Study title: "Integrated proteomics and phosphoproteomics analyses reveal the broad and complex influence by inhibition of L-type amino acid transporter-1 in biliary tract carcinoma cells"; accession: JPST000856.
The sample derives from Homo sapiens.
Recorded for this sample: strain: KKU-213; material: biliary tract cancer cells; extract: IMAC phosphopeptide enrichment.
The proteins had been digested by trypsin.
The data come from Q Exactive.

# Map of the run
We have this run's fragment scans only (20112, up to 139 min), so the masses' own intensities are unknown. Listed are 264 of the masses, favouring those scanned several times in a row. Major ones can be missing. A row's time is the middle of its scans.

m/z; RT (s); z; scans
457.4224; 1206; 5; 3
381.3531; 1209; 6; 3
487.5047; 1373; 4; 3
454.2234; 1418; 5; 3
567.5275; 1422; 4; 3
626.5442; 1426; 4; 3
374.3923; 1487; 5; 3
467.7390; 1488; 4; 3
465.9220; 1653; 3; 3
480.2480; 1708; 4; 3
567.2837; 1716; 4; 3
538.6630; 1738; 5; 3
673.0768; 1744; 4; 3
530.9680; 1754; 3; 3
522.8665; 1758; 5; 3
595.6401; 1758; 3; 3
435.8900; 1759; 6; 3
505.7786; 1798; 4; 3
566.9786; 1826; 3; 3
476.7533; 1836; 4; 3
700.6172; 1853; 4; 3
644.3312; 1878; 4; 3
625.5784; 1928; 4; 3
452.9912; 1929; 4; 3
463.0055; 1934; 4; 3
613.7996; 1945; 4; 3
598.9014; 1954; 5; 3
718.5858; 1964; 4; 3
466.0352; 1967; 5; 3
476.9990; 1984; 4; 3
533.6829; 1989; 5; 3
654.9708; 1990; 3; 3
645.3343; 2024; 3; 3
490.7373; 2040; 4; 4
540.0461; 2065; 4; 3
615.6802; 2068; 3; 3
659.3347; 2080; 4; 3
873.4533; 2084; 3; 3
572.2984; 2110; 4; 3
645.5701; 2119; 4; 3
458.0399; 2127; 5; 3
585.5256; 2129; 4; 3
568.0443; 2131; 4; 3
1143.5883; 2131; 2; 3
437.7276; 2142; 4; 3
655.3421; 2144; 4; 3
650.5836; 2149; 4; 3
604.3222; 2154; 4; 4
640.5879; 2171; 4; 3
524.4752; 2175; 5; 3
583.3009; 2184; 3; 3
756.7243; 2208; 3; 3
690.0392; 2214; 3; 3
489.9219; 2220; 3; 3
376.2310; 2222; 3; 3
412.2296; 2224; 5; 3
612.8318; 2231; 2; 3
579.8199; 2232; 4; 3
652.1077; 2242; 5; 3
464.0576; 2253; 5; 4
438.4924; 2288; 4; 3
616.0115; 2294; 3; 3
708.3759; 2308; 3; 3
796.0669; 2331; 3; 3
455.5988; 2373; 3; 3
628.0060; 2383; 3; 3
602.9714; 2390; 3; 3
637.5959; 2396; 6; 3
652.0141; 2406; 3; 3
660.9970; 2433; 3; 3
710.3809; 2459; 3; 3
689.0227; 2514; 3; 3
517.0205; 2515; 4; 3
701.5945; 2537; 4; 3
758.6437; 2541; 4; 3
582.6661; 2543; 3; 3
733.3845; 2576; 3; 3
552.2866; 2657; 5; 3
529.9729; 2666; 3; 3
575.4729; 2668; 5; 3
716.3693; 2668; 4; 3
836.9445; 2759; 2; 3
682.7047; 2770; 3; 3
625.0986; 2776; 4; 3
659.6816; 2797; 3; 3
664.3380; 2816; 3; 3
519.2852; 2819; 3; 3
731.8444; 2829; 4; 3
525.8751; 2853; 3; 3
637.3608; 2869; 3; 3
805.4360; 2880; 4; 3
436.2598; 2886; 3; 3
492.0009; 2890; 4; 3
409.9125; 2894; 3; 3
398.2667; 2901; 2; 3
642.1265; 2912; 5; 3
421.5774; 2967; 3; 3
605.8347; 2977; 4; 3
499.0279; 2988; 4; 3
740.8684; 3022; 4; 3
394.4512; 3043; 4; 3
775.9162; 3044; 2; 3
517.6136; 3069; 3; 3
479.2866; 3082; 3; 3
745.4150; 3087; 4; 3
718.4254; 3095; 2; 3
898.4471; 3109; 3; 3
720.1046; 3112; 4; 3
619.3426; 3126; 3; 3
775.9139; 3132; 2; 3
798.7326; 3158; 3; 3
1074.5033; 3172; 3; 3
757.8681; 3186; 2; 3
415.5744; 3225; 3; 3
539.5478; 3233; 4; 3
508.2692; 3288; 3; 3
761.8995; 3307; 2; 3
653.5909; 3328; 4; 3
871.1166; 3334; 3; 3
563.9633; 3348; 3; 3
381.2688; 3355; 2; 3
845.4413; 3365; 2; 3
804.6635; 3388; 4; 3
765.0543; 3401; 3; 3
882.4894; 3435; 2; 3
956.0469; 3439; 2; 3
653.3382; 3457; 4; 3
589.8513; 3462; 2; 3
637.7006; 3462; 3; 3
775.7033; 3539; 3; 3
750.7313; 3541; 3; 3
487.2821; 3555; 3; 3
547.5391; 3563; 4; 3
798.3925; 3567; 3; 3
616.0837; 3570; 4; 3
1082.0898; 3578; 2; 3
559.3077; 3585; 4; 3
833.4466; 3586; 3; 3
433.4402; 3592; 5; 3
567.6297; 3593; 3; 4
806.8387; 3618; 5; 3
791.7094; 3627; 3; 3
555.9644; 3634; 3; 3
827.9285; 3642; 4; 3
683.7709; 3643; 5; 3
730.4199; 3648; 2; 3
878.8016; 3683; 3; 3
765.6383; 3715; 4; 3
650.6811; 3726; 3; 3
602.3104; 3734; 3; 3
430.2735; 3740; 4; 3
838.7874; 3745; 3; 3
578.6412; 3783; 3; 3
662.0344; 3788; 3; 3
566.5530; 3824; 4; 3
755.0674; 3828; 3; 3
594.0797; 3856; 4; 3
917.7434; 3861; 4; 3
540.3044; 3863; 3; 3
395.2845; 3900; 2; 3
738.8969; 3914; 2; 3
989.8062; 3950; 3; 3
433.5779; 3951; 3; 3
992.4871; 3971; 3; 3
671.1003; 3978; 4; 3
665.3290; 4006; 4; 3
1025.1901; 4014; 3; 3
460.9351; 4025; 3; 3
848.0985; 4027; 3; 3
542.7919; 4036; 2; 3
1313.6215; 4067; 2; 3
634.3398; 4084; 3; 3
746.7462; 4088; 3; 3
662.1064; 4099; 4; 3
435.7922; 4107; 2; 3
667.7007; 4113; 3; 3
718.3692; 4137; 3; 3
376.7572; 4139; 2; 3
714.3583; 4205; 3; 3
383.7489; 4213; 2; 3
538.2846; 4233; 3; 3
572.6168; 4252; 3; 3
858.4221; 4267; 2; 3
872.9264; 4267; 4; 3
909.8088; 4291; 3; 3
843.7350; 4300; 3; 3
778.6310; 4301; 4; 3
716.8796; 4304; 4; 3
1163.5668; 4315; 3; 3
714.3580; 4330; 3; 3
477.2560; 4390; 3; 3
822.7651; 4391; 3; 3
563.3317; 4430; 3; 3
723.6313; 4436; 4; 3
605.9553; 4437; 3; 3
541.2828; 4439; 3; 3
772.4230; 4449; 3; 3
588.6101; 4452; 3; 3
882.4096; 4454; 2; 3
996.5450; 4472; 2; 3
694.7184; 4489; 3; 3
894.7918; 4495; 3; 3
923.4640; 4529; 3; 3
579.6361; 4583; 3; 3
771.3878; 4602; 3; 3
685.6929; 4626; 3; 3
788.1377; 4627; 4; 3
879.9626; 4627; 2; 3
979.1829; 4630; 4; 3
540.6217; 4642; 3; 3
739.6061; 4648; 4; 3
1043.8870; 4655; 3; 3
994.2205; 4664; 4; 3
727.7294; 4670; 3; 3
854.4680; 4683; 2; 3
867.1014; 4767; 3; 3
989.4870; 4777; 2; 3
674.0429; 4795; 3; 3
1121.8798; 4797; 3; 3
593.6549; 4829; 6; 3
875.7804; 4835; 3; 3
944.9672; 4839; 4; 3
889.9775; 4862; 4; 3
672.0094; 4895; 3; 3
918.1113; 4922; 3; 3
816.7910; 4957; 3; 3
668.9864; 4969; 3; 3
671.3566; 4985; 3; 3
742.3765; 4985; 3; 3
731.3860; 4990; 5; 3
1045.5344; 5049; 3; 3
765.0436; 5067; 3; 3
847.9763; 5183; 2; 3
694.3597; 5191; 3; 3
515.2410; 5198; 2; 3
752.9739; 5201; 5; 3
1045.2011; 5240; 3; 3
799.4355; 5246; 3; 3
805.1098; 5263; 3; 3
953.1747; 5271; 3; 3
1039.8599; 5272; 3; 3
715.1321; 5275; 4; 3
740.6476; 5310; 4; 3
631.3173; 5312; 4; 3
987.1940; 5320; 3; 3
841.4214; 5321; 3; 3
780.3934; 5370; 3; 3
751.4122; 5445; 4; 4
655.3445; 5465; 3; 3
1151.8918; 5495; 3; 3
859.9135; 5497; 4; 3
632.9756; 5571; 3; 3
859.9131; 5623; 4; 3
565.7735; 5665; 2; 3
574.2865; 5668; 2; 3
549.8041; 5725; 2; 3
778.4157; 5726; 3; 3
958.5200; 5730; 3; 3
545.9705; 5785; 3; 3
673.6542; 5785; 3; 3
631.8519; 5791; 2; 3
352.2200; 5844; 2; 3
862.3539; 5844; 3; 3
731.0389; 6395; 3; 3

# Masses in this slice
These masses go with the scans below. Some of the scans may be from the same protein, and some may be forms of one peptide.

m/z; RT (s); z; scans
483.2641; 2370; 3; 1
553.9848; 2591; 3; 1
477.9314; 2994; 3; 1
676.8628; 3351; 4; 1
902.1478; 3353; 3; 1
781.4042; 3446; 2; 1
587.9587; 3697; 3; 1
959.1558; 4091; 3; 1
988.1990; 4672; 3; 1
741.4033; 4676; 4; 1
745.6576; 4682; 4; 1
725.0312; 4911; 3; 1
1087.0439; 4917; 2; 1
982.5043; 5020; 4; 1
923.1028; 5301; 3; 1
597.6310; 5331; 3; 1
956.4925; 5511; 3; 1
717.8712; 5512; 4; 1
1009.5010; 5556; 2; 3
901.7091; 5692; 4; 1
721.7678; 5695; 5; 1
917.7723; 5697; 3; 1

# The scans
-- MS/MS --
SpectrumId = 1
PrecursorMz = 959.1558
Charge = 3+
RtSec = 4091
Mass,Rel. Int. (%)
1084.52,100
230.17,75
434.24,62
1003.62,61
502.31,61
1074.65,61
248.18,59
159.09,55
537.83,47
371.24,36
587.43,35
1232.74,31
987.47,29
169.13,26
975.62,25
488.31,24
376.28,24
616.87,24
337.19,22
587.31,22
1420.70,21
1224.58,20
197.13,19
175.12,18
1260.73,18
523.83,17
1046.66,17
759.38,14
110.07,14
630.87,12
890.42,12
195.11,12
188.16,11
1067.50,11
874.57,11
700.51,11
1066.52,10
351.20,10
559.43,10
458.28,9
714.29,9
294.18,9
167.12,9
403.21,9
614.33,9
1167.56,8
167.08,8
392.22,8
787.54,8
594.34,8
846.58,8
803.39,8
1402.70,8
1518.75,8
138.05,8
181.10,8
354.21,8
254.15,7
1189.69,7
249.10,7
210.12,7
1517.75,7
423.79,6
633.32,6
Suggested sequence: (tmt)-K(tmt)ISSEAWPPVGT(ph)PPSSESEPVR
Confidence: confident, 99%
Close rivals: none
From: Hematopoietic lineage cell-specific protein (HCLS1, P14317)
Assigned peaks:
175.12 → y1
371.24 → y3
587.31 → y5
803.39 → y7
890.42 → y8
987.47 → y9
1084.52 → y10
587.43 → b1
700.51 → b2
787.54 → b3
874.57 → b4
1003.62 → b5
502.31 → b5(2+)
1074.65 → b6
537.83 → b6(2+)
1260.73 → b7
630.87 → b7(2+)
354.21 → y3-NH3
1066.52 → y10-H2O
1067.50 → y10-NH3
1167.56 → y11-H3PO4
1224.58 → y12-H3PO4
1420.70 → y14-H3PO4
1517.75 → y15-H3PO4
759.38 → y15-H3PO4(2+)
559.43 → a1
846.58 → a4
975.62 → a5
1046.66 → a6
1232.74 → a7
167.12 → internal PP-CO
169.13 → internal PV-CO
195.11 → internal PP
197.13 → internal PV
254.15 → internal PVG
294.18 → internal PPV
351.20 → internal PPVG
159.09 → immonium W
230.17 → intact tag
1518.75 → y15-H3PO4 M+1

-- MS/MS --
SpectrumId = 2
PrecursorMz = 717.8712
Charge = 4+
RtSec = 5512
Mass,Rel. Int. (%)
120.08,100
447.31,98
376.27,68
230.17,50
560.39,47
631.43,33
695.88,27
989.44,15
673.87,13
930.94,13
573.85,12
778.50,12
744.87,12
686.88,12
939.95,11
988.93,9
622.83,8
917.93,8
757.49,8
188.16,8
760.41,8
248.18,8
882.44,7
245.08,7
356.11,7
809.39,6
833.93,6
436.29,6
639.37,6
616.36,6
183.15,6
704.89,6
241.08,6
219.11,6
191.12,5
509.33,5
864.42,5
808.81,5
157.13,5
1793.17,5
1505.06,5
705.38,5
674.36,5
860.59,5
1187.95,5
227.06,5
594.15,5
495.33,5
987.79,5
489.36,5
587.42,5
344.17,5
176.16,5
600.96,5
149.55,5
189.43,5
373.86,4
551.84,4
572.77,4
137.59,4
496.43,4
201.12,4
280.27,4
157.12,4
Suggested sequence: (tmt)-K(tmt)TS(ph)LFEEDEEDDLFAIAK(tmt) picked at isotope +1
Confidence: leaning, 75%
Close rivals: (tmt)-K(tmt)T(ph)SLFEEDEEDDLFAIAK(tmt) picked at isotope +1 (doubtful, 25%)
The peaks do not settle the modification site.
From: WASH complex subunit 2A (WASHC2A, Q641Q2)
Assigned peaks, assuming the first:
376.27 → y1
447.31 → y2
560.39 → y3
631.43 → y4
778.50 → y5
587.42 → b1
622.83 → b6(2+)
744.87 → b8(2+)
809.39 → b9(2+)
988.93 → b12(2+)
757.49 → b3-H3PO4
509.33 → b5-H3PO4(2+)
573.85 → b6-H3PO4(2+)
695.88 → b8-H3PO4(2+)
760.41 → b9-H3PO4(2+)
882.44 → b11-H3PO4(2+)
939.95 → b12-H3PO4(2+)
191.12 → internal FA-CO
219.11 → internal FA
227.06 → internal ED-H2O
245.08 → internal ED
120.08 → immonium F
230.17 → intact tag
989.44 → b12(2+) M+1

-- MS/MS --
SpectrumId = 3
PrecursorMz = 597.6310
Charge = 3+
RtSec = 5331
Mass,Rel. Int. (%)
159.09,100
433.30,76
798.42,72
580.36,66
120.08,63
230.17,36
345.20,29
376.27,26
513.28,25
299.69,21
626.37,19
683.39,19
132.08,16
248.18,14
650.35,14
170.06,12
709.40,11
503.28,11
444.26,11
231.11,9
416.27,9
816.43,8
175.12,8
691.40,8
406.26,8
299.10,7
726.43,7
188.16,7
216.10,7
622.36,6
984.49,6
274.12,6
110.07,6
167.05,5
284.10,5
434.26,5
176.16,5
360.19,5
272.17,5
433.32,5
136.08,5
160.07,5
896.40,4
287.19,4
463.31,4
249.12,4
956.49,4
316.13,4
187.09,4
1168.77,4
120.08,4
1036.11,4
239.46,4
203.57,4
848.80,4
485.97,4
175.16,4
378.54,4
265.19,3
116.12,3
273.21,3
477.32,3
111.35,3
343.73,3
Suggested sequence: (tmt)-DVS(ph)LGDWEFGK(tmt)
Confidence: confident, 99%
Close rivals: none
From: 182 kDa tankyrase-1-binding protein (TNKS1BP1, Q9C0C2)
Assigned peaks:
376.27 → y1
433.30 → y2
580.36 → y3
709.40 → y4
345.20 → b1
444.26 → b2
896.40 → b6
691.40 → y4-H2O
513.28 → b3-H3PO4
626.37 → b4-H3PO4
683.39 → b5-H3PO4
798.42 → b6-H3PO4
416.27 → a2
316.13 → internal WE
120.08 → immonium F
159.09 → immonium W
230.17 → intact tag

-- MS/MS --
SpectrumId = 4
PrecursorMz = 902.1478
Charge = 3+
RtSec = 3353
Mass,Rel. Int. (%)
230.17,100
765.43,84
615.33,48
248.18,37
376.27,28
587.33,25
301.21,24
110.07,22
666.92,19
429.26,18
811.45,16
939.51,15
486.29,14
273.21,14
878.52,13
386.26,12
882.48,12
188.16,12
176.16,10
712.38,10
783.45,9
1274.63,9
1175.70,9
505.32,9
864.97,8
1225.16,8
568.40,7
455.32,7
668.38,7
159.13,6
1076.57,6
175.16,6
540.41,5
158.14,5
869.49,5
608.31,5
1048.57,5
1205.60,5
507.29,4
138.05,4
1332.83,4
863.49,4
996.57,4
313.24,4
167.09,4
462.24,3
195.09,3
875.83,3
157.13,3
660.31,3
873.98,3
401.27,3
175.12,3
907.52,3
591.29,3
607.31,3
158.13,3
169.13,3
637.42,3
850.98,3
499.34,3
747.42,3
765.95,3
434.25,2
Suggested sequence: (tmt)-AQGEPVAGHES(ph)PK(tmt)IPYEK(tmt)
Confidence: confident, 99%
Close rivals: none
From: Protein transport protein Sec31A (SEC31A, O94979)
Assigned peaks:
376.27 → y1
505.32 → y2
668.38 → y3
765.43 → y4
878.52 → y5
1332.83 → y7
666.92 → y7(2+)
301.21 → b1
429.26 → b2
486.29 → b3
615.33 → b4
712.38 → b5
811.45 → b6
882.48 → b7
939.51 → b8
1076.57 → b9
1205.60 → b10
747.42 → y4-H2O
765.95 → y9-H3PO4(2+)
996.57 → y14-H3PO4(2+)
1274.63 → b11-H3PO4
864.97 → b13-H3PO4(2+)
273.21 → a1
401.27 → a2
587.33 → a4
783.45 → a6
1048.57 → a9
869.49 → precursor-H3PO4(3+)
167.09 → internal GH-CO
195.09 → internal GH
455.32 → internal PK(tmt)
462.24 → internal PVAGH
568.40 → internal PK(tmt)I
591.29 → internal PVAGHE
110.07 → immonium H
230.17 → intact tag

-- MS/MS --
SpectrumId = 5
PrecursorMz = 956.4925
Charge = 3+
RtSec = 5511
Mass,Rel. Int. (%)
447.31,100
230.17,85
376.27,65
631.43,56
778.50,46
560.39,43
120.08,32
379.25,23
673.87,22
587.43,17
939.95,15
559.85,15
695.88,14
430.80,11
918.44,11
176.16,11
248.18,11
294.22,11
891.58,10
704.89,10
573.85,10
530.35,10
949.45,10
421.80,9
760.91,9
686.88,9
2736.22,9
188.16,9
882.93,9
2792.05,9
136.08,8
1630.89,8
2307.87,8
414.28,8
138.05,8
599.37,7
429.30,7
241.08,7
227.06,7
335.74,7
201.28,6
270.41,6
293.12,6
Suggested sequence: (tmt)-K(tmt)T(ph)SLFEEDEEDDLFAIAK(tmt)
Confidence: leaning, 65%
Close rivals: (tmt)-K(tmt)TS(ph)LFEEDEEDDLFAIAK(tmt) (doubtful, 35%)
The peaks do not settle the modification site.
From: WASH complex subunit 2A (WASHC2A, Q641Q2)
Assigned peaks, assuming the first:
376.27 → y1
447.31 → y2
560.39 → y3
631.43 → y4
778.50 → y5
891.58 → y6
587.43 → b1
294.22 → b1(2+)
429.30 → y2-H2O
335.74 → b2-H3PO4(2+)
379.25 → b3-H3PO4(2+)
573.85 → b6-H3PO4(2+)
695.88 → b8-H3PO4(2+)
939.95 → b12-H3PO4(2+)
120.08 → immonium F
230.17 → intact tag

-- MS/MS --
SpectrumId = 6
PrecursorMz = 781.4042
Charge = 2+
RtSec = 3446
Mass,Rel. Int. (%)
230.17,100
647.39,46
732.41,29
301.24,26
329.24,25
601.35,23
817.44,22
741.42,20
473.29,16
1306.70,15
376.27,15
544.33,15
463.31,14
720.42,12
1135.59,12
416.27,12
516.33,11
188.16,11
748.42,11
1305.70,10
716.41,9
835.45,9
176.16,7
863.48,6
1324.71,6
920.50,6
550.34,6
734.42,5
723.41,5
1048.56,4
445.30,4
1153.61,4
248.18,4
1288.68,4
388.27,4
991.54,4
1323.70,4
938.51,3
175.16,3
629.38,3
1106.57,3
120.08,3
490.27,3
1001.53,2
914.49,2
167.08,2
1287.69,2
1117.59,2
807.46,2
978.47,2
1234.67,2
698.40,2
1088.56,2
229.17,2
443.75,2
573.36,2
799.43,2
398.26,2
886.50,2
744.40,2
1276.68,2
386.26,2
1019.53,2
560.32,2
Suggested sequence: (tmt)-VSGAGFS(ph)PSSK(tmt)
Confidence: confident, 99%
Close rivals: none
From: 182 kDa tankyrase-1-binding protein (TNKS1BP1, Q9C0C2)
Assigned peaks:
376.27 → y1
463.31 → y2
550.34 → y3
647.39 → y4
329.24 → b1
416.27 → b2
473.29 → b3
544.33 → b4
601.35 → b5
748.42 → b6
629.38 → y4-H2O
716.41 → y5-H3PO4
863.48 → y6-H3PO4
920.50 → y7-H3PO4
991.54 → y8-H3PO4
1048.56 → y9-H3PO4
1135.59 → y10-H3PO4
398.26 → b2-H2O
817.44 → b7-H3PO4
914.49 → b8-H3PO4
1001.53 → b9-H3PO4
1088.56 → b10-H3PO4
301.24 → a1
388.27 → a2
445.30 → a3
516.33 → a4
573.36 → a5
720.42 → a6
732.41 → precursor-H3PO4(2+)
120.08 → immonium F
230.17 → intact tag

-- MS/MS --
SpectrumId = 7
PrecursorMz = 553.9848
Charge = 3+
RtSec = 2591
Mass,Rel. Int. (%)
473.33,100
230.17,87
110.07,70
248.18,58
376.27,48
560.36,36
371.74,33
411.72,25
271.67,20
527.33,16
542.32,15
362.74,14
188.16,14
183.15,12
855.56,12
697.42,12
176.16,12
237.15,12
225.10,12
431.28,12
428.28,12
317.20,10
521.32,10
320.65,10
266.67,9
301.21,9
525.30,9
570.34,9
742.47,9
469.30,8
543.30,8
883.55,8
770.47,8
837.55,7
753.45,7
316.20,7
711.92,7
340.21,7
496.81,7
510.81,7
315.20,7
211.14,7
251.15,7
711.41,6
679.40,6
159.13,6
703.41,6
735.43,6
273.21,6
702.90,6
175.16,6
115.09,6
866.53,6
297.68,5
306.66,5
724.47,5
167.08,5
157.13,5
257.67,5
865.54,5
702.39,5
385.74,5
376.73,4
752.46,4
Suggested sequence: (tmt)-SRS(ph)PIIHSPK(tmt)
Confidence: leaning, 75%
Close rivals: (tmt)-SRSPIIHS(ph)PK(tmt) (doubtful, 20%)
The peaks do not settle the modification site.
From: Pre-mRNA cleavage complex 2 protein Pcf11 (PCF11, O94913)
Assigned peaks, assuming the first:
376.27 → y1
473.33 → y2
560.36 → y3
697.42 → y4
317.20 → b1
237.15 → b2(2+)
320.65 → b3(2+)
679.40 → y4-H2O
340.21 → y4-H2O(2+)
542.32 → b3-H3PO4
271.67 → b3-H3PO4(2+)
752.46 → b5-H3PO4
376.73 → b5-H3PO4(2+)
865.54 → b6-H3PO4
521.32 → precursor-H3PO4(3+)
183.15 → internal PI-CO
211.14 → internal PI
225.10 → internal HS
251.15 → internal IH
110.07 → immonium H
230.17 → intact tag

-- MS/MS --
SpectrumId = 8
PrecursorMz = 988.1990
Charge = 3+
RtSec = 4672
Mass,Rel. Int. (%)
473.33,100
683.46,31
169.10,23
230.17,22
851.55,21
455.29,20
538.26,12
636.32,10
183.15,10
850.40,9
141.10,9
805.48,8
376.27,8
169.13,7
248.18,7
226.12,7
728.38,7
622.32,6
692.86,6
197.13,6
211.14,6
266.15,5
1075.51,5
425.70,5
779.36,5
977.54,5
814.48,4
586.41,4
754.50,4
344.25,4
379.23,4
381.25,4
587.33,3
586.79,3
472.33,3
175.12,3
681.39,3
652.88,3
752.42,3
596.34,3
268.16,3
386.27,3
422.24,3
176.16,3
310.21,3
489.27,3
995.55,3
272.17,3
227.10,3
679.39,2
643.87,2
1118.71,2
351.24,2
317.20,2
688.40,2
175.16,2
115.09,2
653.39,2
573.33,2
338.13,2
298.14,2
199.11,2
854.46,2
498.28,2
Suggested sequence: (tmt)-RS(ph)PEAPQPVIAMEEPAVPAPLPK(tmt)
Confidence: confident, 99%
Close rivals: none
From: Hematopoietic lineage cell-specific protein (HCLS1, P14317)
Assigned peaks:
376.27 → y1
473.33 → y2
586.41 → y3
683.46 → y4
754.50 → y5
851.55 → y6
1118.71 → y9
386.27 → b1
779.36 → b4
850.40 → b5
425.70 → b5(2+)
1075.51 → b7
538.26 → b7(2+)
586.79 → b8(2+)
636.32 → b9(2+)
692.86 → b10(2+)
728.38 → b11(2+)
455.29 → b2-H3PO4
681.39 → b4-H3PO4
752.42 → b5-H3PO4
977.54 → b7-H3PO4
489.27 → b7-H3PO4(2+)
587.33 → b9-H3PO4(2+)
643.87 → b10-H3PO4(2+)
679.39 → b11-H3PO4(2+)
622.32 → a3
141.10 → internal AP-CO
169.10 → internal AP
169.13 → internal PV-CO
183.15 → internal PL-CO
197.13 → internal PV
199.11 → internal PE-CO
211.14 → internal PL
226.12 → internal PQ
227.10 → internal PE
266.15 → internal PAP
268.16 → internal PAV
298.14 → internal PEA
310.21 → internal PVI
379.23 → internal PAPL
381.25 → internal PVIA
422.24 → internal PQPV
230.17 → intact tag

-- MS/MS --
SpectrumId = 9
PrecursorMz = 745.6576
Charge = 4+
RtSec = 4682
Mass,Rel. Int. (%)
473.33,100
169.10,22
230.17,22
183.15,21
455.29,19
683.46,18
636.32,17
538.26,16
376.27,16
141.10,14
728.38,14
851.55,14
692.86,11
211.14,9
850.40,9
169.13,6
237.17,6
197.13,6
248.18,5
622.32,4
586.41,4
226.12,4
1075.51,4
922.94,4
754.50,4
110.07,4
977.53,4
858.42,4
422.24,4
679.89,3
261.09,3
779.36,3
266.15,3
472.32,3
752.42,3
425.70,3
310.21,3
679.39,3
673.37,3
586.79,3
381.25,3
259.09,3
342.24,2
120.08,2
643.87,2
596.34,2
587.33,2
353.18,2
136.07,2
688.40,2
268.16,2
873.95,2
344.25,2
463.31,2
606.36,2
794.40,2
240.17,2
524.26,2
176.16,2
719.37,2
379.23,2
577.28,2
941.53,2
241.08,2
Suggested sequence: (tmt)-RS(ph)PEAPQPVIAM(ox)EEPAVPAPLPK(tmt) picked at isotope +1
Confidence: fairly confident, 85%
Close rivals: (tmt)-RS(ph)PEAPQPVIAMEEP(ox)AVPAPLPK(tmt) picked at isotope +1 (doubtful, 10%)
The peaks do not settle the modification site.
From: Hematopoietic lineage cell-specific protein (HCLS1, P14317)
Assigned peaks, assuming the first:
376.27 → y1
473.33 → y2
237.17 → y2(2+)
586.41 → y3
683.46 → y4
342.24 → y4(2+)
754.50 → y5
851.55 → y6
779.36 → b4
850.40 → b5
425.70 → b5(2+)
1075.51 → b7
538.26 → b7(2+)
586.79 → b8(2+)
636.32 → b9(2+)
692.86 → b10(2+)
728.38 → b11(2+)
679.89 → y11-H2O(2+)
455.29 → b2-H3PO4
752.42 → b5-H3PO4
977.53 → b7-H3PO4
587.33 → b9-H3PO4(2+)
643.87 → b10-H3PO4(2+)
679.39 → b11-H3PO4(2+)
719.37 → b11-H2O(2+)
622.32 → a3
141.10 → internal AP-CO
169.10 → internal AP
169.13 → internal PV-CO
183.15 → internal PL-CO
197.13 → internal PV
211.14 → internal PL
226.12 → internal PQ
241.08 → internal EE-H2O
259.09 → internal EE
266.15 → internal PAP
268.16 → internal PAV
310.21 → internal PVI
379.23 → internal PAPL
381.25 → internal PVIA
422.24 → internal PQPV
606.36 → internal PQPVIA
230.17 → intact tag

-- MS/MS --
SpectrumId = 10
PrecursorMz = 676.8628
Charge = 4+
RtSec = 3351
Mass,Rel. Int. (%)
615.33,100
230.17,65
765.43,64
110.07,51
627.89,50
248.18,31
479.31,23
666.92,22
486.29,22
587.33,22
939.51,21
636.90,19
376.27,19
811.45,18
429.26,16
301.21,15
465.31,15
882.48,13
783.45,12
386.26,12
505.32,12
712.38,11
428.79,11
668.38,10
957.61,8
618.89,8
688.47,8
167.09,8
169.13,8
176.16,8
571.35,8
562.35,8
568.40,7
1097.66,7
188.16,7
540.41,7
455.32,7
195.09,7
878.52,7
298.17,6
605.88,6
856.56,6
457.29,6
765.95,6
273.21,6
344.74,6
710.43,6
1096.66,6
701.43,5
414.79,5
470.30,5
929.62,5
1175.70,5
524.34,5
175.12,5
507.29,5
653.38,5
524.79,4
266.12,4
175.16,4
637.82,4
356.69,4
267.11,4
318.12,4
Same neutral mass as scan 4, at another charge and at about the same time. Recurring here: that scan's b7, b8, y1, y2, y3, y4, y5 and y7(2+).
Suggested sequence: (tmt)-AQGEPVAGHES(ph)PK(tmt)IPYEK(tmt)
Confidence: confident, 99%
Close rivals: none
From: Protein transport protein Sec31A (SEC31A, O94979)
Assigned peaks:
376.27 → y1
505.32 → y2
668.38 → y3
765.43 → y4
878.52 → y5
666.92 → y7(2+)
301.21 → b1
429.26 → b2
486.29 → b3
615.33 → b4
712.38 → b5
811.45 → b6
882.48 → b7
939.51 → b8
701.43 → y8-H3PO4(2+)
765.95 → y9-H3PO4(2+)
637.82 → b11-H3PO4(2+)
273.21 → a1
587.33 → a4
783.45 → a6
167.09 → internal GH-CO
195.09 → internal GH
266.12 → internal AGH
267.11 → internal HE
455.32 → internal PK(tmt)
568.40 → internal PK(tmt)I
110.07 → immonium H
230.17 → intact tag

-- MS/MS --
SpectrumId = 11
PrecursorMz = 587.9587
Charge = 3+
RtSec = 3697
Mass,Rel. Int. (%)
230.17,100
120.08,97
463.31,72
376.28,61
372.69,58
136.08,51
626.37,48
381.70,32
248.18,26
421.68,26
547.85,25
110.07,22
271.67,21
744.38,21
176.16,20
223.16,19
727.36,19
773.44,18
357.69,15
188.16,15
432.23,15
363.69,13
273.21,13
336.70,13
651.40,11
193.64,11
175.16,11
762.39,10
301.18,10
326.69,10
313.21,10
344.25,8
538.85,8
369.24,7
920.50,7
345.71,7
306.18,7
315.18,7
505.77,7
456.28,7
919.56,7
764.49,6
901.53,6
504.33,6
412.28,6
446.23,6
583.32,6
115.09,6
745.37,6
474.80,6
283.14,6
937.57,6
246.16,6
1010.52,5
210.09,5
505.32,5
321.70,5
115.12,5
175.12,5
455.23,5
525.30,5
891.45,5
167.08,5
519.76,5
Suggested sequence: (tmt)-RSS(ph)SDFFYSK(tmt)
Confidence: leaning, 80%
Close rivals: (tmt)-RSSS(ph)DFFYSK(tmt) (doubtful, 10%); (tmt)-RS(ph)SSDFFYSK(tmt) (doubtful, 5%)
The peaks do not settle the modification site.
From: Isoform 5 of Actin-binding LIM protein 1 (ABLIM1, O14639-5) (or a close relative)
Assigned peaks, assuming the first:
376.28 → y1
463.31 → y2
626.37 → y3
773.44 → y4
920.50 → y5
193.64 → b1(2+)
421.68 → b5(2+)
456.28 → b2-NH3
271.67 → b3-H3PO4(2+)
315.18 → b4-H3PO4(2+)
744.38 → b5-H3PO4
372.69 → b5-H3PO4(2+)
891.45 → b6-H3PO4
446.23 → b6-H3PO4(2+)
519.76 → b7-H3PO4(2+)
120.08 → immonium F
136.08 → immonium Y
230.17 → intact tag

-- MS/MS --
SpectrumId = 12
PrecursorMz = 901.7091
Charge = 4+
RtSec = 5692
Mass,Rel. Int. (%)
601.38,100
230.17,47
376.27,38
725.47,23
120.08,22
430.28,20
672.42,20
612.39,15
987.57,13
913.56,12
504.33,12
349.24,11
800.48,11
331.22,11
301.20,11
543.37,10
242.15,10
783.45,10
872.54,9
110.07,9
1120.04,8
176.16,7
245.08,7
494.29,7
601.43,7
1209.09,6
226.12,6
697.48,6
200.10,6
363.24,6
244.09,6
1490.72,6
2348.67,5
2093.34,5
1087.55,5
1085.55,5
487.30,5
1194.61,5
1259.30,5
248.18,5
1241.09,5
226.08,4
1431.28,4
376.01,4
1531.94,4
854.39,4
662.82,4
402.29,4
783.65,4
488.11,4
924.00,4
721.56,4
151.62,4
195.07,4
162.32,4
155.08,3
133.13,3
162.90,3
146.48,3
Suggested sequence: (tmt)-TVLS(ph)LFDEEEDK(tmt)M(ox)EDQNIIQAPQK(tmt)
Confidence: confident, 99%
Close rivals: none
From: WASH complex subunit 2A (WASHC2A, Q641Q2) (or a close relative)
Assigned peaks:
376.27 → y1
504.33 → y2
601.38 → y3
301.20 → y3(2+)
672.42 → y4
800.48 → y5
913.56 → y6
331.22 → b1
430.28 → b2
543.37 → b3
1085.55 → b7
487.30 → y2-NH3
783.45 → y5-NH3
612.39 → b4-H3PO4
725.47 → b5-H3PO4
872.54 → b6-H3PO4
987.57 → b7-H3PO4
924.00 → b12-H3PO4(2+)
402.29 → a2
200.10 → internal QA
226.12 → internal PQ
242.15 → internal IQ
244.09 → internal DQ
245.08 → internal DE
120.08 → immonium F
230.17 → intact tag

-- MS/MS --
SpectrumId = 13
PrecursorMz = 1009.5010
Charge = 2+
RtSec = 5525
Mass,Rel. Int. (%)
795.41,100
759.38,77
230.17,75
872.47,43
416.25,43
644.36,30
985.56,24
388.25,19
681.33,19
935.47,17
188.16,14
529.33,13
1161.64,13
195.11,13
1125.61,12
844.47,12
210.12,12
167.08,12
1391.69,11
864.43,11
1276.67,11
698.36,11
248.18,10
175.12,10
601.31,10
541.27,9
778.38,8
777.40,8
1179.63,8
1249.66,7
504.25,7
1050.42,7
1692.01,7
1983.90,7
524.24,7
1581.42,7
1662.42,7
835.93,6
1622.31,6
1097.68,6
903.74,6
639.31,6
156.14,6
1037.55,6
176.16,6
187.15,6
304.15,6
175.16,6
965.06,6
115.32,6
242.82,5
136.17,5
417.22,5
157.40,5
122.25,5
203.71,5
Suggested sequence: (tmt)-WLDDLLAS(ph)PPPSGGGAR
Confidence: confident, 99%
Close rivals: none
From: 182 kDa tankyrase-1-binding protein (TNKS1BP1, Q9C0C2)
Assigned peaks:
175.12 → y1
417.22 → y5
504.25 → y6
601.31 → y7
698.36 → y8
795.41 → y9
416.25 → b1
529.33 → b2
644.36 → b3
759.38 → b4
872.47 → b5
985.56 → b6
681.33 → y8-NH3
777.40 → y9-H2O
778.38 → y9-NH3
864.43 → y10-H3PO4
935.47 → y11-H3PO4
1161.64 → y13-H3PO4
1276.67 → y14-H3PO4
1391.69 → y15-H3PO4
1125.61 → b8-H3PO4
388.25 → a1
844.47 → a5
195.11 → internal PP
230.17 → intact tag

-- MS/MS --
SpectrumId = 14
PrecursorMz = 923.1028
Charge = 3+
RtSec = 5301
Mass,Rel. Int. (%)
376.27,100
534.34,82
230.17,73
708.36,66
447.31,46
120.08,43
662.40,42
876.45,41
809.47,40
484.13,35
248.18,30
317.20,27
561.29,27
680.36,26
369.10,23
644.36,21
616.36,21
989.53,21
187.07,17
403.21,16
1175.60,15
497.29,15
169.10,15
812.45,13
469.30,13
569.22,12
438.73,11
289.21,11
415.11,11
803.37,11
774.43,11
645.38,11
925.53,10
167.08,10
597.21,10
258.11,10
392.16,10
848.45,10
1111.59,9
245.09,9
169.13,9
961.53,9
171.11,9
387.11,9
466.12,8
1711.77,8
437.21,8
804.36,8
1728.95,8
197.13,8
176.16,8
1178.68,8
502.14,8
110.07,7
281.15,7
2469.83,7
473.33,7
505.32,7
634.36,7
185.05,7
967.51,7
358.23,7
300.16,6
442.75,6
Suggested sequence: (tmt)-SPM(ox)FPALGEAS(ph)SDDDLFQSAK(tmt)
Confidence: tentative, 55%
Close rivals: (tmt)-SPM(ox)FPALGEASS(ph)DDDLFQSAK(tmt) (tentative, 45%)
The peaks do not settle the modification site.
From: WASH complex subunit 2A (WASHC2A, Q641Q2) (or a close relative)
Assigned peaks, assuming the first:
376.27 → y1
447.31 → y2
534.34 → y3
662.40 → y4
809.47 → y5
317.20 → b1
561.29 → b3
708.36 → b4
876.45 → b6
989.53 → b7
1175.60 → b9
645.38 → y4-NH3
497.29 → b3-CH4SO
644.36 → b4-CH4SO
812.45 → b6-CH4SO
925.53 → b7-CH4SO
1111.59 → b9-CH4SO
289.21 → a1
680.36 → a4
848.45 → a6
961.53 → a7
169.10 → internal PA
171.11 → internal LG
187.07 → internal GE
245.09 → internal PM(ox)
258.11 → internal GEA
300.16 → internal LGE
392.16 → internal PM(ox)F
120.08 → immonium F
230.17 → intact tag

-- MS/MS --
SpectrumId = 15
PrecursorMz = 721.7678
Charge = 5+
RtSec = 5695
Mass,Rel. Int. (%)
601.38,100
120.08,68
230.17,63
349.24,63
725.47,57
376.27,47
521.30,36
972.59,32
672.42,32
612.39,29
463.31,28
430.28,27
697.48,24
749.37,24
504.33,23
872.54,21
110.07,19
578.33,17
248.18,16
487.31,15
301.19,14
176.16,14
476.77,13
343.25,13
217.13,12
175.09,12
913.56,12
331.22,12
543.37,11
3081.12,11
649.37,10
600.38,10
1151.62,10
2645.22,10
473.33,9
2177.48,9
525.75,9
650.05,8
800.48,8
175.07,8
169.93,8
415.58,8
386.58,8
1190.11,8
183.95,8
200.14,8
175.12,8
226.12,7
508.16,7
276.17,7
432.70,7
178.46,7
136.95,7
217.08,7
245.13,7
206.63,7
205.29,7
Suggested sequence: (tmt)-TVLS(ph)LFDEEEDK(tmt)M(ox)EDQNIIQAPQK(tmt) picked at isotope +1
Confidence: leaning, 75%
Close rivals: (tmt)-TVLS(ph)LFDEEEDK(tmt)M(ox)EDQN(deam)IIQAPQK(tmt) (doubtful, 15%)
The 1 Da shift has two readings: isotope or deamidation.
From: WASH complex subunit 2A (WASHC2A, Q641Q2) (or a close relative)
Assigned peaks, assuming the first:
376.27 → y1
504.33 → y2
601.38 → y3
301.19 → y3(2+)
672.42 → y4
800.48 → y5
913.56 → y6
331.22 → b1
430.28 → b2
543.37 → b3
487.31 → y2-NH3
612.39 → b4-H3PO4
725.47 → b5-H3PO4
872.54 → b6-H3PO4
226.12 → internal PQ
120.08 → immonium F
230.17 → intact tag

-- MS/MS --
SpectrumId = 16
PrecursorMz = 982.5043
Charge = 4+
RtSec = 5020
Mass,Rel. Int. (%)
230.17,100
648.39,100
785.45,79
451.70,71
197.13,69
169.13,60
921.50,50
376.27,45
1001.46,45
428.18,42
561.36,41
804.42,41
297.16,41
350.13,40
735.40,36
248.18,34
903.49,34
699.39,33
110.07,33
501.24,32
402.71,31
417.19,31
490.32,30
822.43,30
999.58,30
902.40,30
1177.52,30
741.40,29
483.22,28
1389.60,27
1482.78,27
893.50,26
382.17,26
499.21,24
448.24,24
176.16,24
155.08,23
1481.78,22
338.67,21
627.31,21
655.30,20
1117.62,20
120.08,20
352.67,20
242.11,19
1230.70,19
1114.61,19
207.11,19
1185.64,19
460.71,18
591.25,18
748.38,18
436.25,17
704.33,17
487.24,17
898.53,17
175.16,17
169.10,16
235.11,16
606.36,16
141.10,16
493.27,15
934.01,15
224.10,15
Suggested sequence: (tmt)-S(ph)HGLESVPVLPGSGEAGVSFDLPAQADTLHSANK(tmt) picked at isotope +1
Confidence: confident, 99%
Close rivals: none
From: WASH complex subunit 2A (WASHC2A, Q641Q2) (or a close relative)
Assigned peaks:
376.27 → y1
490.32 → y2
561.36 → y3
648.39 → y4
785.45 → y5
898.53 → y6
999.58 → y7
1114.61 → y8
1185.64 → y9
1481.78 → y12
741.40 → y12(2+)
591.25 → b3
704.33 → b4
352.67 → b4(2+)
417.19 → b5(2+)
460.71 → b6(2+)
436.25 → b2-H3PO4
493.27 → b3-H3PO4
606.36 → b4-H3PO4
735.40 → b5-H3PO4
822.43 → b6-H3PO4
902.40 → b6-H2O
451.70 → b6-H2O(2+)
921.50 → b7-H3PO4
1001.46 → b7-H2O
501.24 → b7-H2O(2+)
1117.62 → b9-H3PO4
1230.70 → b10-H3PO4
141.10 → internal PA-CO
155.08 → internal PG
169.10 → internal PA
169.13 → internal VP-CO
197.13 → internal VP
207.11 → internal SF-CO
224.10 → internal PGS-H2O
235.11 → internal SF
242.11 → internal PGS
297.16 → internal PAQ
350.13 → internal SFD
428.18 → internal PGSGE
483.22 → internal PAQAD
499.21 → internal PGSGEA
110.07 → immonium H
120.08 → immonium F
230.17 → intact tag
1482.78 → y12 M+1

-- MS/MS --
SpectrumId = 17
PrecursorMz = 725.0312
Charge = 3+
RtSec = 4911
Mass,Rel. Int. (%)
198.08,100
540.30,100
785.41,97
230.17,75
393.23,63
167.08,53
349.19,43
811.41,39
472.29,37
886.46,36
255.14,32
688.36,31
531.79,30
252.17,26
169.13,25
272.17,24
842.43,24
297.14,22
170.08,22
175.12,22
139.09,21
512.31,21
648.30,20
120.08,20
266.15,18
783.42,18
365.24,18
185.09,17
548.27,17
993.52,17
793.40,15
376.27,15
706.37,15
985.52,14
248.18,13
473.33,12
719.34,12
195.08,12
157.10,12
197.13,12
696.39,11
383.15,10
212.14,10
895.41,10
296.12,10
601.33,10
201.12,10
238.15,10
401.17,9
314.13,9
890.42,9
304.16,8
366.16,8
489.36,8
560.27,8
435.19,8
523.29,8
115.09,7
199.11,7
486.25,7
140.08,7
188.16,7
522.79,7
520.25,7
Suggested sequence: (tmt)-YFPSSLS(ph)PVTPSESLPR
Confidence: confident, 98%
Close rivals: none
From: CXXC-type zinc finger protein 1 (CXXC1, Q9P0U4)
Assigned peaks:
175.12 → y1
272.17 → y2
472.29 → y4
601.33 → y5
688.36 → y6
785.41 → y7
886.46 → y8
985.52 → y9
393.23 → b1
540.30 → b2
811.41 → b5
255.14 → y2-NH3
706.37 → b4-H2O
793.40 → b5-H2O
993.52 → b7-H3PO4
365.24 → a1
512.31 → a2
783.42 → a5
157.10 → internal PS-CO
167.08 → internal PS-H2O
169.13 → internal PV-CO
185.09 → internal PS
197.13 → internal PV
199.11 → internal TP
201.12 → internal SL
296.12 → internal PSE-H2O
314.13 → internal PSE
401.17 → internal PSES
120.08 → immonium F
230.17 → intact tag

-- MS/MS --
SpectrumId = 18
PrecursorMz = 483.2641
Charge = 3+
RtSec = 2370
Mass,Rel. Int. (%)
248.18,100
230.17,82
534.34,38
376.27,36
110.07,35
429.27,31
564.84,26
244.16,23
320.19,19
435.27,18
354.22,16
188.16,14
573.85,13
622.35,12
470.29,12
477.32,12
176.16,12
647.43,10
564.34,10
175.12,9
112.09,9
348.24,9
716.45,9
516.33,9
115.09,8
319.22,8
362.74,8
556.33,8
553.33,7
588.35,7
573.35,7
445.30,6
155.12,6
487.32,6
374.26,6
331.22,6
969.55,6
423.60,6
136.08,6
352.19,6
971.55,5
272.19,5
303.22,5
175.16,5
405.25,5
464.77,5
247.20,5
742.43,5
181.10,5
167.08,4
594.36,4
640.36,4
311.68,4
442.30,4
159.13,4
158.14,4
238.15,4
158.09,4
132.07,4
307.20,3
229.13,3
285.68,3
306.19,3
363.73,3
Suggested sequence: (tmt)-TRM(ox)S(ph)LGTK(tmt)
Confidence: confident, 99%
Close rivals: none
From: 182 kDa tankyrase-1-binding protein (TNKS1BP1, Q9C0C2)
Assigned peaks:
376.27 → y1
477.32 → y2
534.34 → y3
647.43 → y4
331.22 → b1
487.32 → b2
244.16 → b2(2+)
516.33 → y3-H2O
716.45 → y5-H3PO4
470.29 → b2-NH3
352.19 → b4-H3PO4(2+)
303.22 → a1
112.09 → immonium R-NH3
230.17 → intact tag

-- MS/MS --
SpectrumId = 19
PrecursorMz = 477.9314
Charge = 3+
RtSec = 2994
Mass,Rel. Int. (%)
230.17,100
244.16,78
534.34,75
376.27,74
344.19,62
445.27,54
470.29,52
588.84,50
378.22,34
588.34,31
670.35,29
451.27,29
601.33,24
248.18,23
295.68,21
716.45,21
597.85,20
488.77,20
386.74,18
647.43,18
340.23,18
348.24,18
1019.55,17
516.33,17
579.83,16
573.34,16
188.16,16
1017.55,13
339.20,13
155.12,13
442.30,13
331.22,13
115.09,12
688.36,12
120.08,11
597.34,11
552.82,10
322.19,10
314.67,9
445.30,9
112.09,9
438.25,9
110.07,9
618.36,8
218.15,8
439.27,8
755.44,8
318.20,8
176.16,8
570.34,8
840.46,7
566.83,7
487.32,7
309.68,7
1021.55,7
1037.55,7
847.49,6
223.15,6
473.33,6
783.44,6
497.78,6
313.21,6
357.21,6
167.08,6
Against scan 18, the neutral mass is about 16.00 Da lighter. Shared peaks include scan 18's b1, b2, b2(2+), y1, y3 and y4.
Suggested sequence: (tmt)-TRMS(ph)LGTK(tmt)
Confidence: confident, 99%
Close rivals: none
From: 182 kDa tankyrase-1-binding protein (TNKS1BP1, Q9C0C2)
Assigned peaks:
376.27 → y1
534.34 → y3
647.43 → y4
331.22 → b1
487.32 → b2
244.16 → b2(2+)
618.36 → b3
309.68 → b3(2+)
516.33 → y3-H2O
716.45 → y5-H3PO4
847.49 → y6-H3PO4
470.29 → b2-NH3
601.33 → b3-NH3
344.19 → b4-H3PO4(2+)
445.27 → precursor-H3PO4(3+)
112.09 → immonium R-NH3
230.17 → intact tag

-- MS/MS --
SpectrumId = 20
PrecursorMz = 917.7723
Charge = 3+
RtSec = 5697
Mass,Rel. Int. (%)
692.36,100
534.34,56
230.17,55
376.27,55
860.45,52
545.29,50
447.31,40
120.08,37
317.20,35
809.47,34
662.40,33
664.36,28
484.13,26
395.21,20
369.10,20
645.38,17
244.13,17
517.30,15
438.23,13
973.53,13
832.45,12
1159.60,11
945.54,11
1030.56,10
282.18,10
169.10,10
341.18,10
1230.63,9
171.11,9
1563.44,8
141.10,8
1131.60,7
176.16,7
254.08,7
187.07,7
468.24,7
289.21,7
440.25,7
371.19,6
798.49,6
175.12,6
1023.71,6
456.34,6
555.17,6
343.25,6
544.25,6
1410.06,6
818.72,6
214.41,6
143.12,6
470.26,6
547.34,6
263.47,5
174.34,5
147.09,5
Suggested sequence: (tmt)-SPMFPALGEASS(ph)DDDLFQSAK(tmt)
Confidence: tentative, 50%
Close rivals: (tmt)-SPMFPALGEAS(ph)SDDDLFQSAK(tmt) (tentative, 50%)
The peaks do not settle the modification site.
From: WASH complex subunit 2A (WASHC2A, Q641Q2) (or a close relative)
Assigned peaks, assuming the first:
376.27 → y1
447.31 → y2
534.34 → y3
662.40 → y4
809.47 → y5
317.20 → b1
545.29 → b3
692.36 → b4
860.45 → b6
973.53 → b7
1030.56 → b8
1159.60 → b9
1230.63 → b10
645.38 → y4-NH3
289.21 → a1
517.30 → a3
664.36 → a4
832.45 → a6
945.54 → a7
1131.60 → a9
141.10 → internal PA-CO
143.12 → internal LG-CO
169.10 → internal PA
171.11 → internal LG
187.07 → internal GE
282.18 → internal PAL
371.19 → internal ALGE
468.24 → internal PALGE
544.25 → internal PMFPA
120.08 → immonium F
230.17 → intact tag

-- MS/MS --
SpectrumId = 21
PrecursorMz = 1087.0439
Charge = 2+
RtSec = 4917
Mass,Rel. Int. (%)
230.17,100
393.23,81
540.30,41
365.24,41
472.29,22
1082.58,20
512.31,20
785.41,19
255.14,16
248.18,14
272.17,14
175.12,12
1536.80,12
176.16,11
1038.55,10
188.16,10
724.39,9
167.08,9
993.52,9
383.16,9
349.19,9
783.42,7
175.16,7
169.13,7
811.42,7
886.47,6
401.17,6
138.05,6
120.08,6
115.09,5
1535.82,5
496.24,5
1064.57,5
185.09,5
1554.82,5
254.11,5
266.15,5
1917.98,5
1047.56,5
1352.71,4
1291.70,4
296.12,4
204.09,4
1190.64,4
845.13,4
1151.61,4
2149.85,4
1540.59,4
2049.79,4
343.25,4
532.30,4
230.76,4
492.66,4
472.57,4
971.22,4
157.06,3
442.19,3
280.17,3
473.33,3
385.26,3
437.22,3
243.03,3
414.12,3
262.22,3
Same neutral mass as scan 17, in a different charge state and at about the same time. The peaks in common include scan 17's b1, b2, b5, y1, y2, y4, y7 and y8.
Suggested sequence: (tmt)-YFPSSLS(ph)PVTPSESLPR
Confidence: confident, 99%
Close rivals: none
From: CXXC-type zinc finger protein 1 (CXXC1, Q9P0U4)
Assigned peaks:
175.12 → y1
272.17 → y2
385.26 → y3
472.29 → y4
785.41 → y7
886.47 → y8
1082.58 → y10
393.23 → b1
540.30 → b2
724.39 → b4
811.42 → b5
255.14 → y2-NH3
1064.57 → y10-H2O
1151.61 → y11-H3PO4
1535.82 → y15-H3PO4
993.52 → b7-H3PO4
365.24 → a1
512.31 → a2
783.42 → a5
167.08 → internal PS-H2O
185.09 → internal PS
401.17 → internal PSES
120.08 → immonium F
230.17 → intact tag

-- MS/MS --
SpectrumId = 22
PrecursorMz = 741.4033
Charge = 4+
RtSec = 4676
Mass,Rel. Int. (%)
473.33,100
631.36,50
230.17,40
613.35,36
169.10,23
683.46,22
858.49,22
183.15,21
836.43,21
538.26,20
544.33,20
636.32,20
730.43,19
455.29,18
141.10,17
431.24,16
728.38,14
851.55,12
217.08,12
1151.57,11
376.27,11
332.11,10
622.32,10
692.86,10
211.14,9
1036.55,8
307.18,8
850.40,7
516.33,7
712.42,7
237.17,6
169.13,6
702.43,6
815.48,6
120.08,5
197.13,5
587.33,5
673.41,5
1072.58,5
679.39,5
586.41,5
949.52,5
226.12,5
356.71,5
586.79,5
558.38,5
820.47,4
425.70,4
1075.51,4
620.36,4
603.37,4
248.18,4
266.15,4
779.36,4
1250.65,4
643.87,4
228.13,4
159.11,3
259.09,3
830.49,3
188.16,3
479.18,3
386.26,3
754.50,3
Same neutral mass as scan 8, at another charge and at about the same time. Recurring here: scan 8's b10(2+), b11(2+), y1, y2, y3, y4, y5 and y6.
Suggested sequence: (tmt)-RS(ph)PEAPQPVIAMEEPAVPAPLPK(tmt)
Confidence: confident, 99%
Close rivals: none
From: Hematopoietic lineage cell-specific protein (HCLS1, P14317)
Assigned peaks:
376.27 → y1
473.33 → y2
237.17 → y2(2+)
586.41 → y3
683.46 → y4
754.50 → y5
851.55 → y6
779.36 → b4
850.40 → b5
425.70 → b5(2+)
1075.51 → b7
538.26 → b7(2+)
586.79 → b8(2+)
636.32 → b9(2+)
692.86 → b10(2+)
728.38 → b11(2+)
455.29 → b2-H3PO4
587.33 → b9-H3PO4(2+)
643.87 → b10-H3PO4(2+)
679.39 → b11-H3PO4(2+)
622.32 → a3
266.15 → internal PAP
230.17 → intact tag

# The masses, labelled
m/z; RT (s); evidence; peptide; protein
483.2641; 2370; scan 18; (tmt)-TRM(ox)S(ph)LGTK(tmt); TNKS1BP1
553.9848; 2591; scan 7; (tmt)-SRS(ph)PIIHSPK(tmt) (site uncertain); PCF11
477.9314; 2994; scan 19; (tmt)-TRMS(ph)LGTK(tmt); TNKS1BP1
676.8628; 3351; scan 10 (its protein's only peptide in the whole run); (tmt)-AQGEPVAGHES(ph)PK(tmt)IPYEK(tmt); SEC31A (rests on one peptide)
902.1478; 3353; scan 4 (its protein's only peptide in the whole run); (tmt)-AQGEPVAGHES(ph)PK(tmt)IPYEK(tmt); SEC31A (rests on one peptide)
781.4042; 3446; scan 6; (tmt)-VSGAGFS(ph)PSSK(tmt); TNKS1BP1
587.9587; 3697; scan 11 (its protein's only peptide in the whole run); (tmt)-RSS(ph)SDFFYSK(tmt) (site uncertain); ABLIM1 (or a close relative) (rests on one peptide)
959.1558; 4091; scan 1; (tmt)-K(tmt)ISSEAWPPVGT(ph)PPSSESEPVR; HCLS1
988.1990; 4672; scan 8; (tmt)-RS(ph)PEAPQPVIAMEEPAVPAPLPK(tmt); HCLS1
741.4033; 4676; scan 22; (tmt)-RS(ph)PEAPQPVIAMEEPAVPAPLPK(tmt); HCLS1
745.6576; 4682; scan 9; (tmt)-RS(ph)PEAPQPVIAM(ox)EEPAVPAPLPK(tmt) picked at isotope +1 (site uncertain); HCLS1
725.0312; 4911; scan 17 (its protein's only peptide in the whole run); (tmt)-YFPSSLS(ph)PVTPSESLPR; CXXC1 (rests on one peptide)
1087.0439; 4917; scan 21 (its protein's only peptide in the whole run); (tmt)-YFPSSLS(ph)PVTPSESLPR; CXXC1 (rests on one peptide)
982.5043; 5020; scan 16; (tmt)-S(ph)HGLESVPVLPGSGEAGVSFDLPAQADTLHSANK(tmt) picked at isotope +1; WASHC2A (or a close relative)
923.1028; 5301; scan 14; (tmt)-SPM(ox)FPALGEAS(ph)SDDDLFQSAK(tmt) (site uncertain); WASHC2A (or a close relative)
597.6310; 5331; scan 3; (tmt)-DVS(ph)LGDWEFGK(tmt); TNKS1BP1
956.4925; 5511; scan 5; (tmt)-K(tmt)T(ph)SLFEEDEEDDLFAIAK(tmt) (site uncertain); WASHC2A
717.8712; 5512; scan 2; (tmt)-K(tmt)TS(ph)LFEEDEEDDLFAIAK(tmt) picked at isotope +1 (site uncertain); WASHC2A
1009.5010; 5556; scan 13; (tmt)-WLDDLLAS(ph)PPPSGGGAR; TNKS1BP1
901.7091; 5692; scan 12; (tmt)-TVLS(ph)LFDEEEDK(tmt)M(ox)EDQNIIQAPQK(tmt); WASHC2A (or a close relative)
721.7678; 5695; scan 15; (tmt)-TVLS(ph)LFDEEEDK(tmt)M(ox)EDQNIIQAPQK(tmt) picked at isotope +1 (uncertain); WASHC2A (or a close relative)
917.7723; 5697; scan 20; (tmt)-SPMFPALGEASS(ph)DDDLFQSAK(tmt) (site uncertain); WASHC2A (or a close relative)

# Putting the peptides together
- Scans 1, 8, 9 and 22: 2 peptides of Hematopoietic lineage cell-specific protein (HCLS1, P14317). These scans cover residues 274-318 of its 486 residues.
- Scans 2, 5, 12, 14, 15, 16 and 20: 4 peptides of WASH complex subunit 2A (WASHC2A, Q641Q2). These scans cover residues 661-678, 799-822, 996-1029 and 1169-1189 of its 1341 residues. 3 of the peptides could also come from a close relative.
- Scans 3, 6, 13, 18 and 19: 4 peptides of 182 kDa tankyrase-1-binding protein (TNKS1BP1, Q9C0C2). These scans cover residues 684-700, 880-890, 1132-1142 and 1634-1641 of its 1729 residues.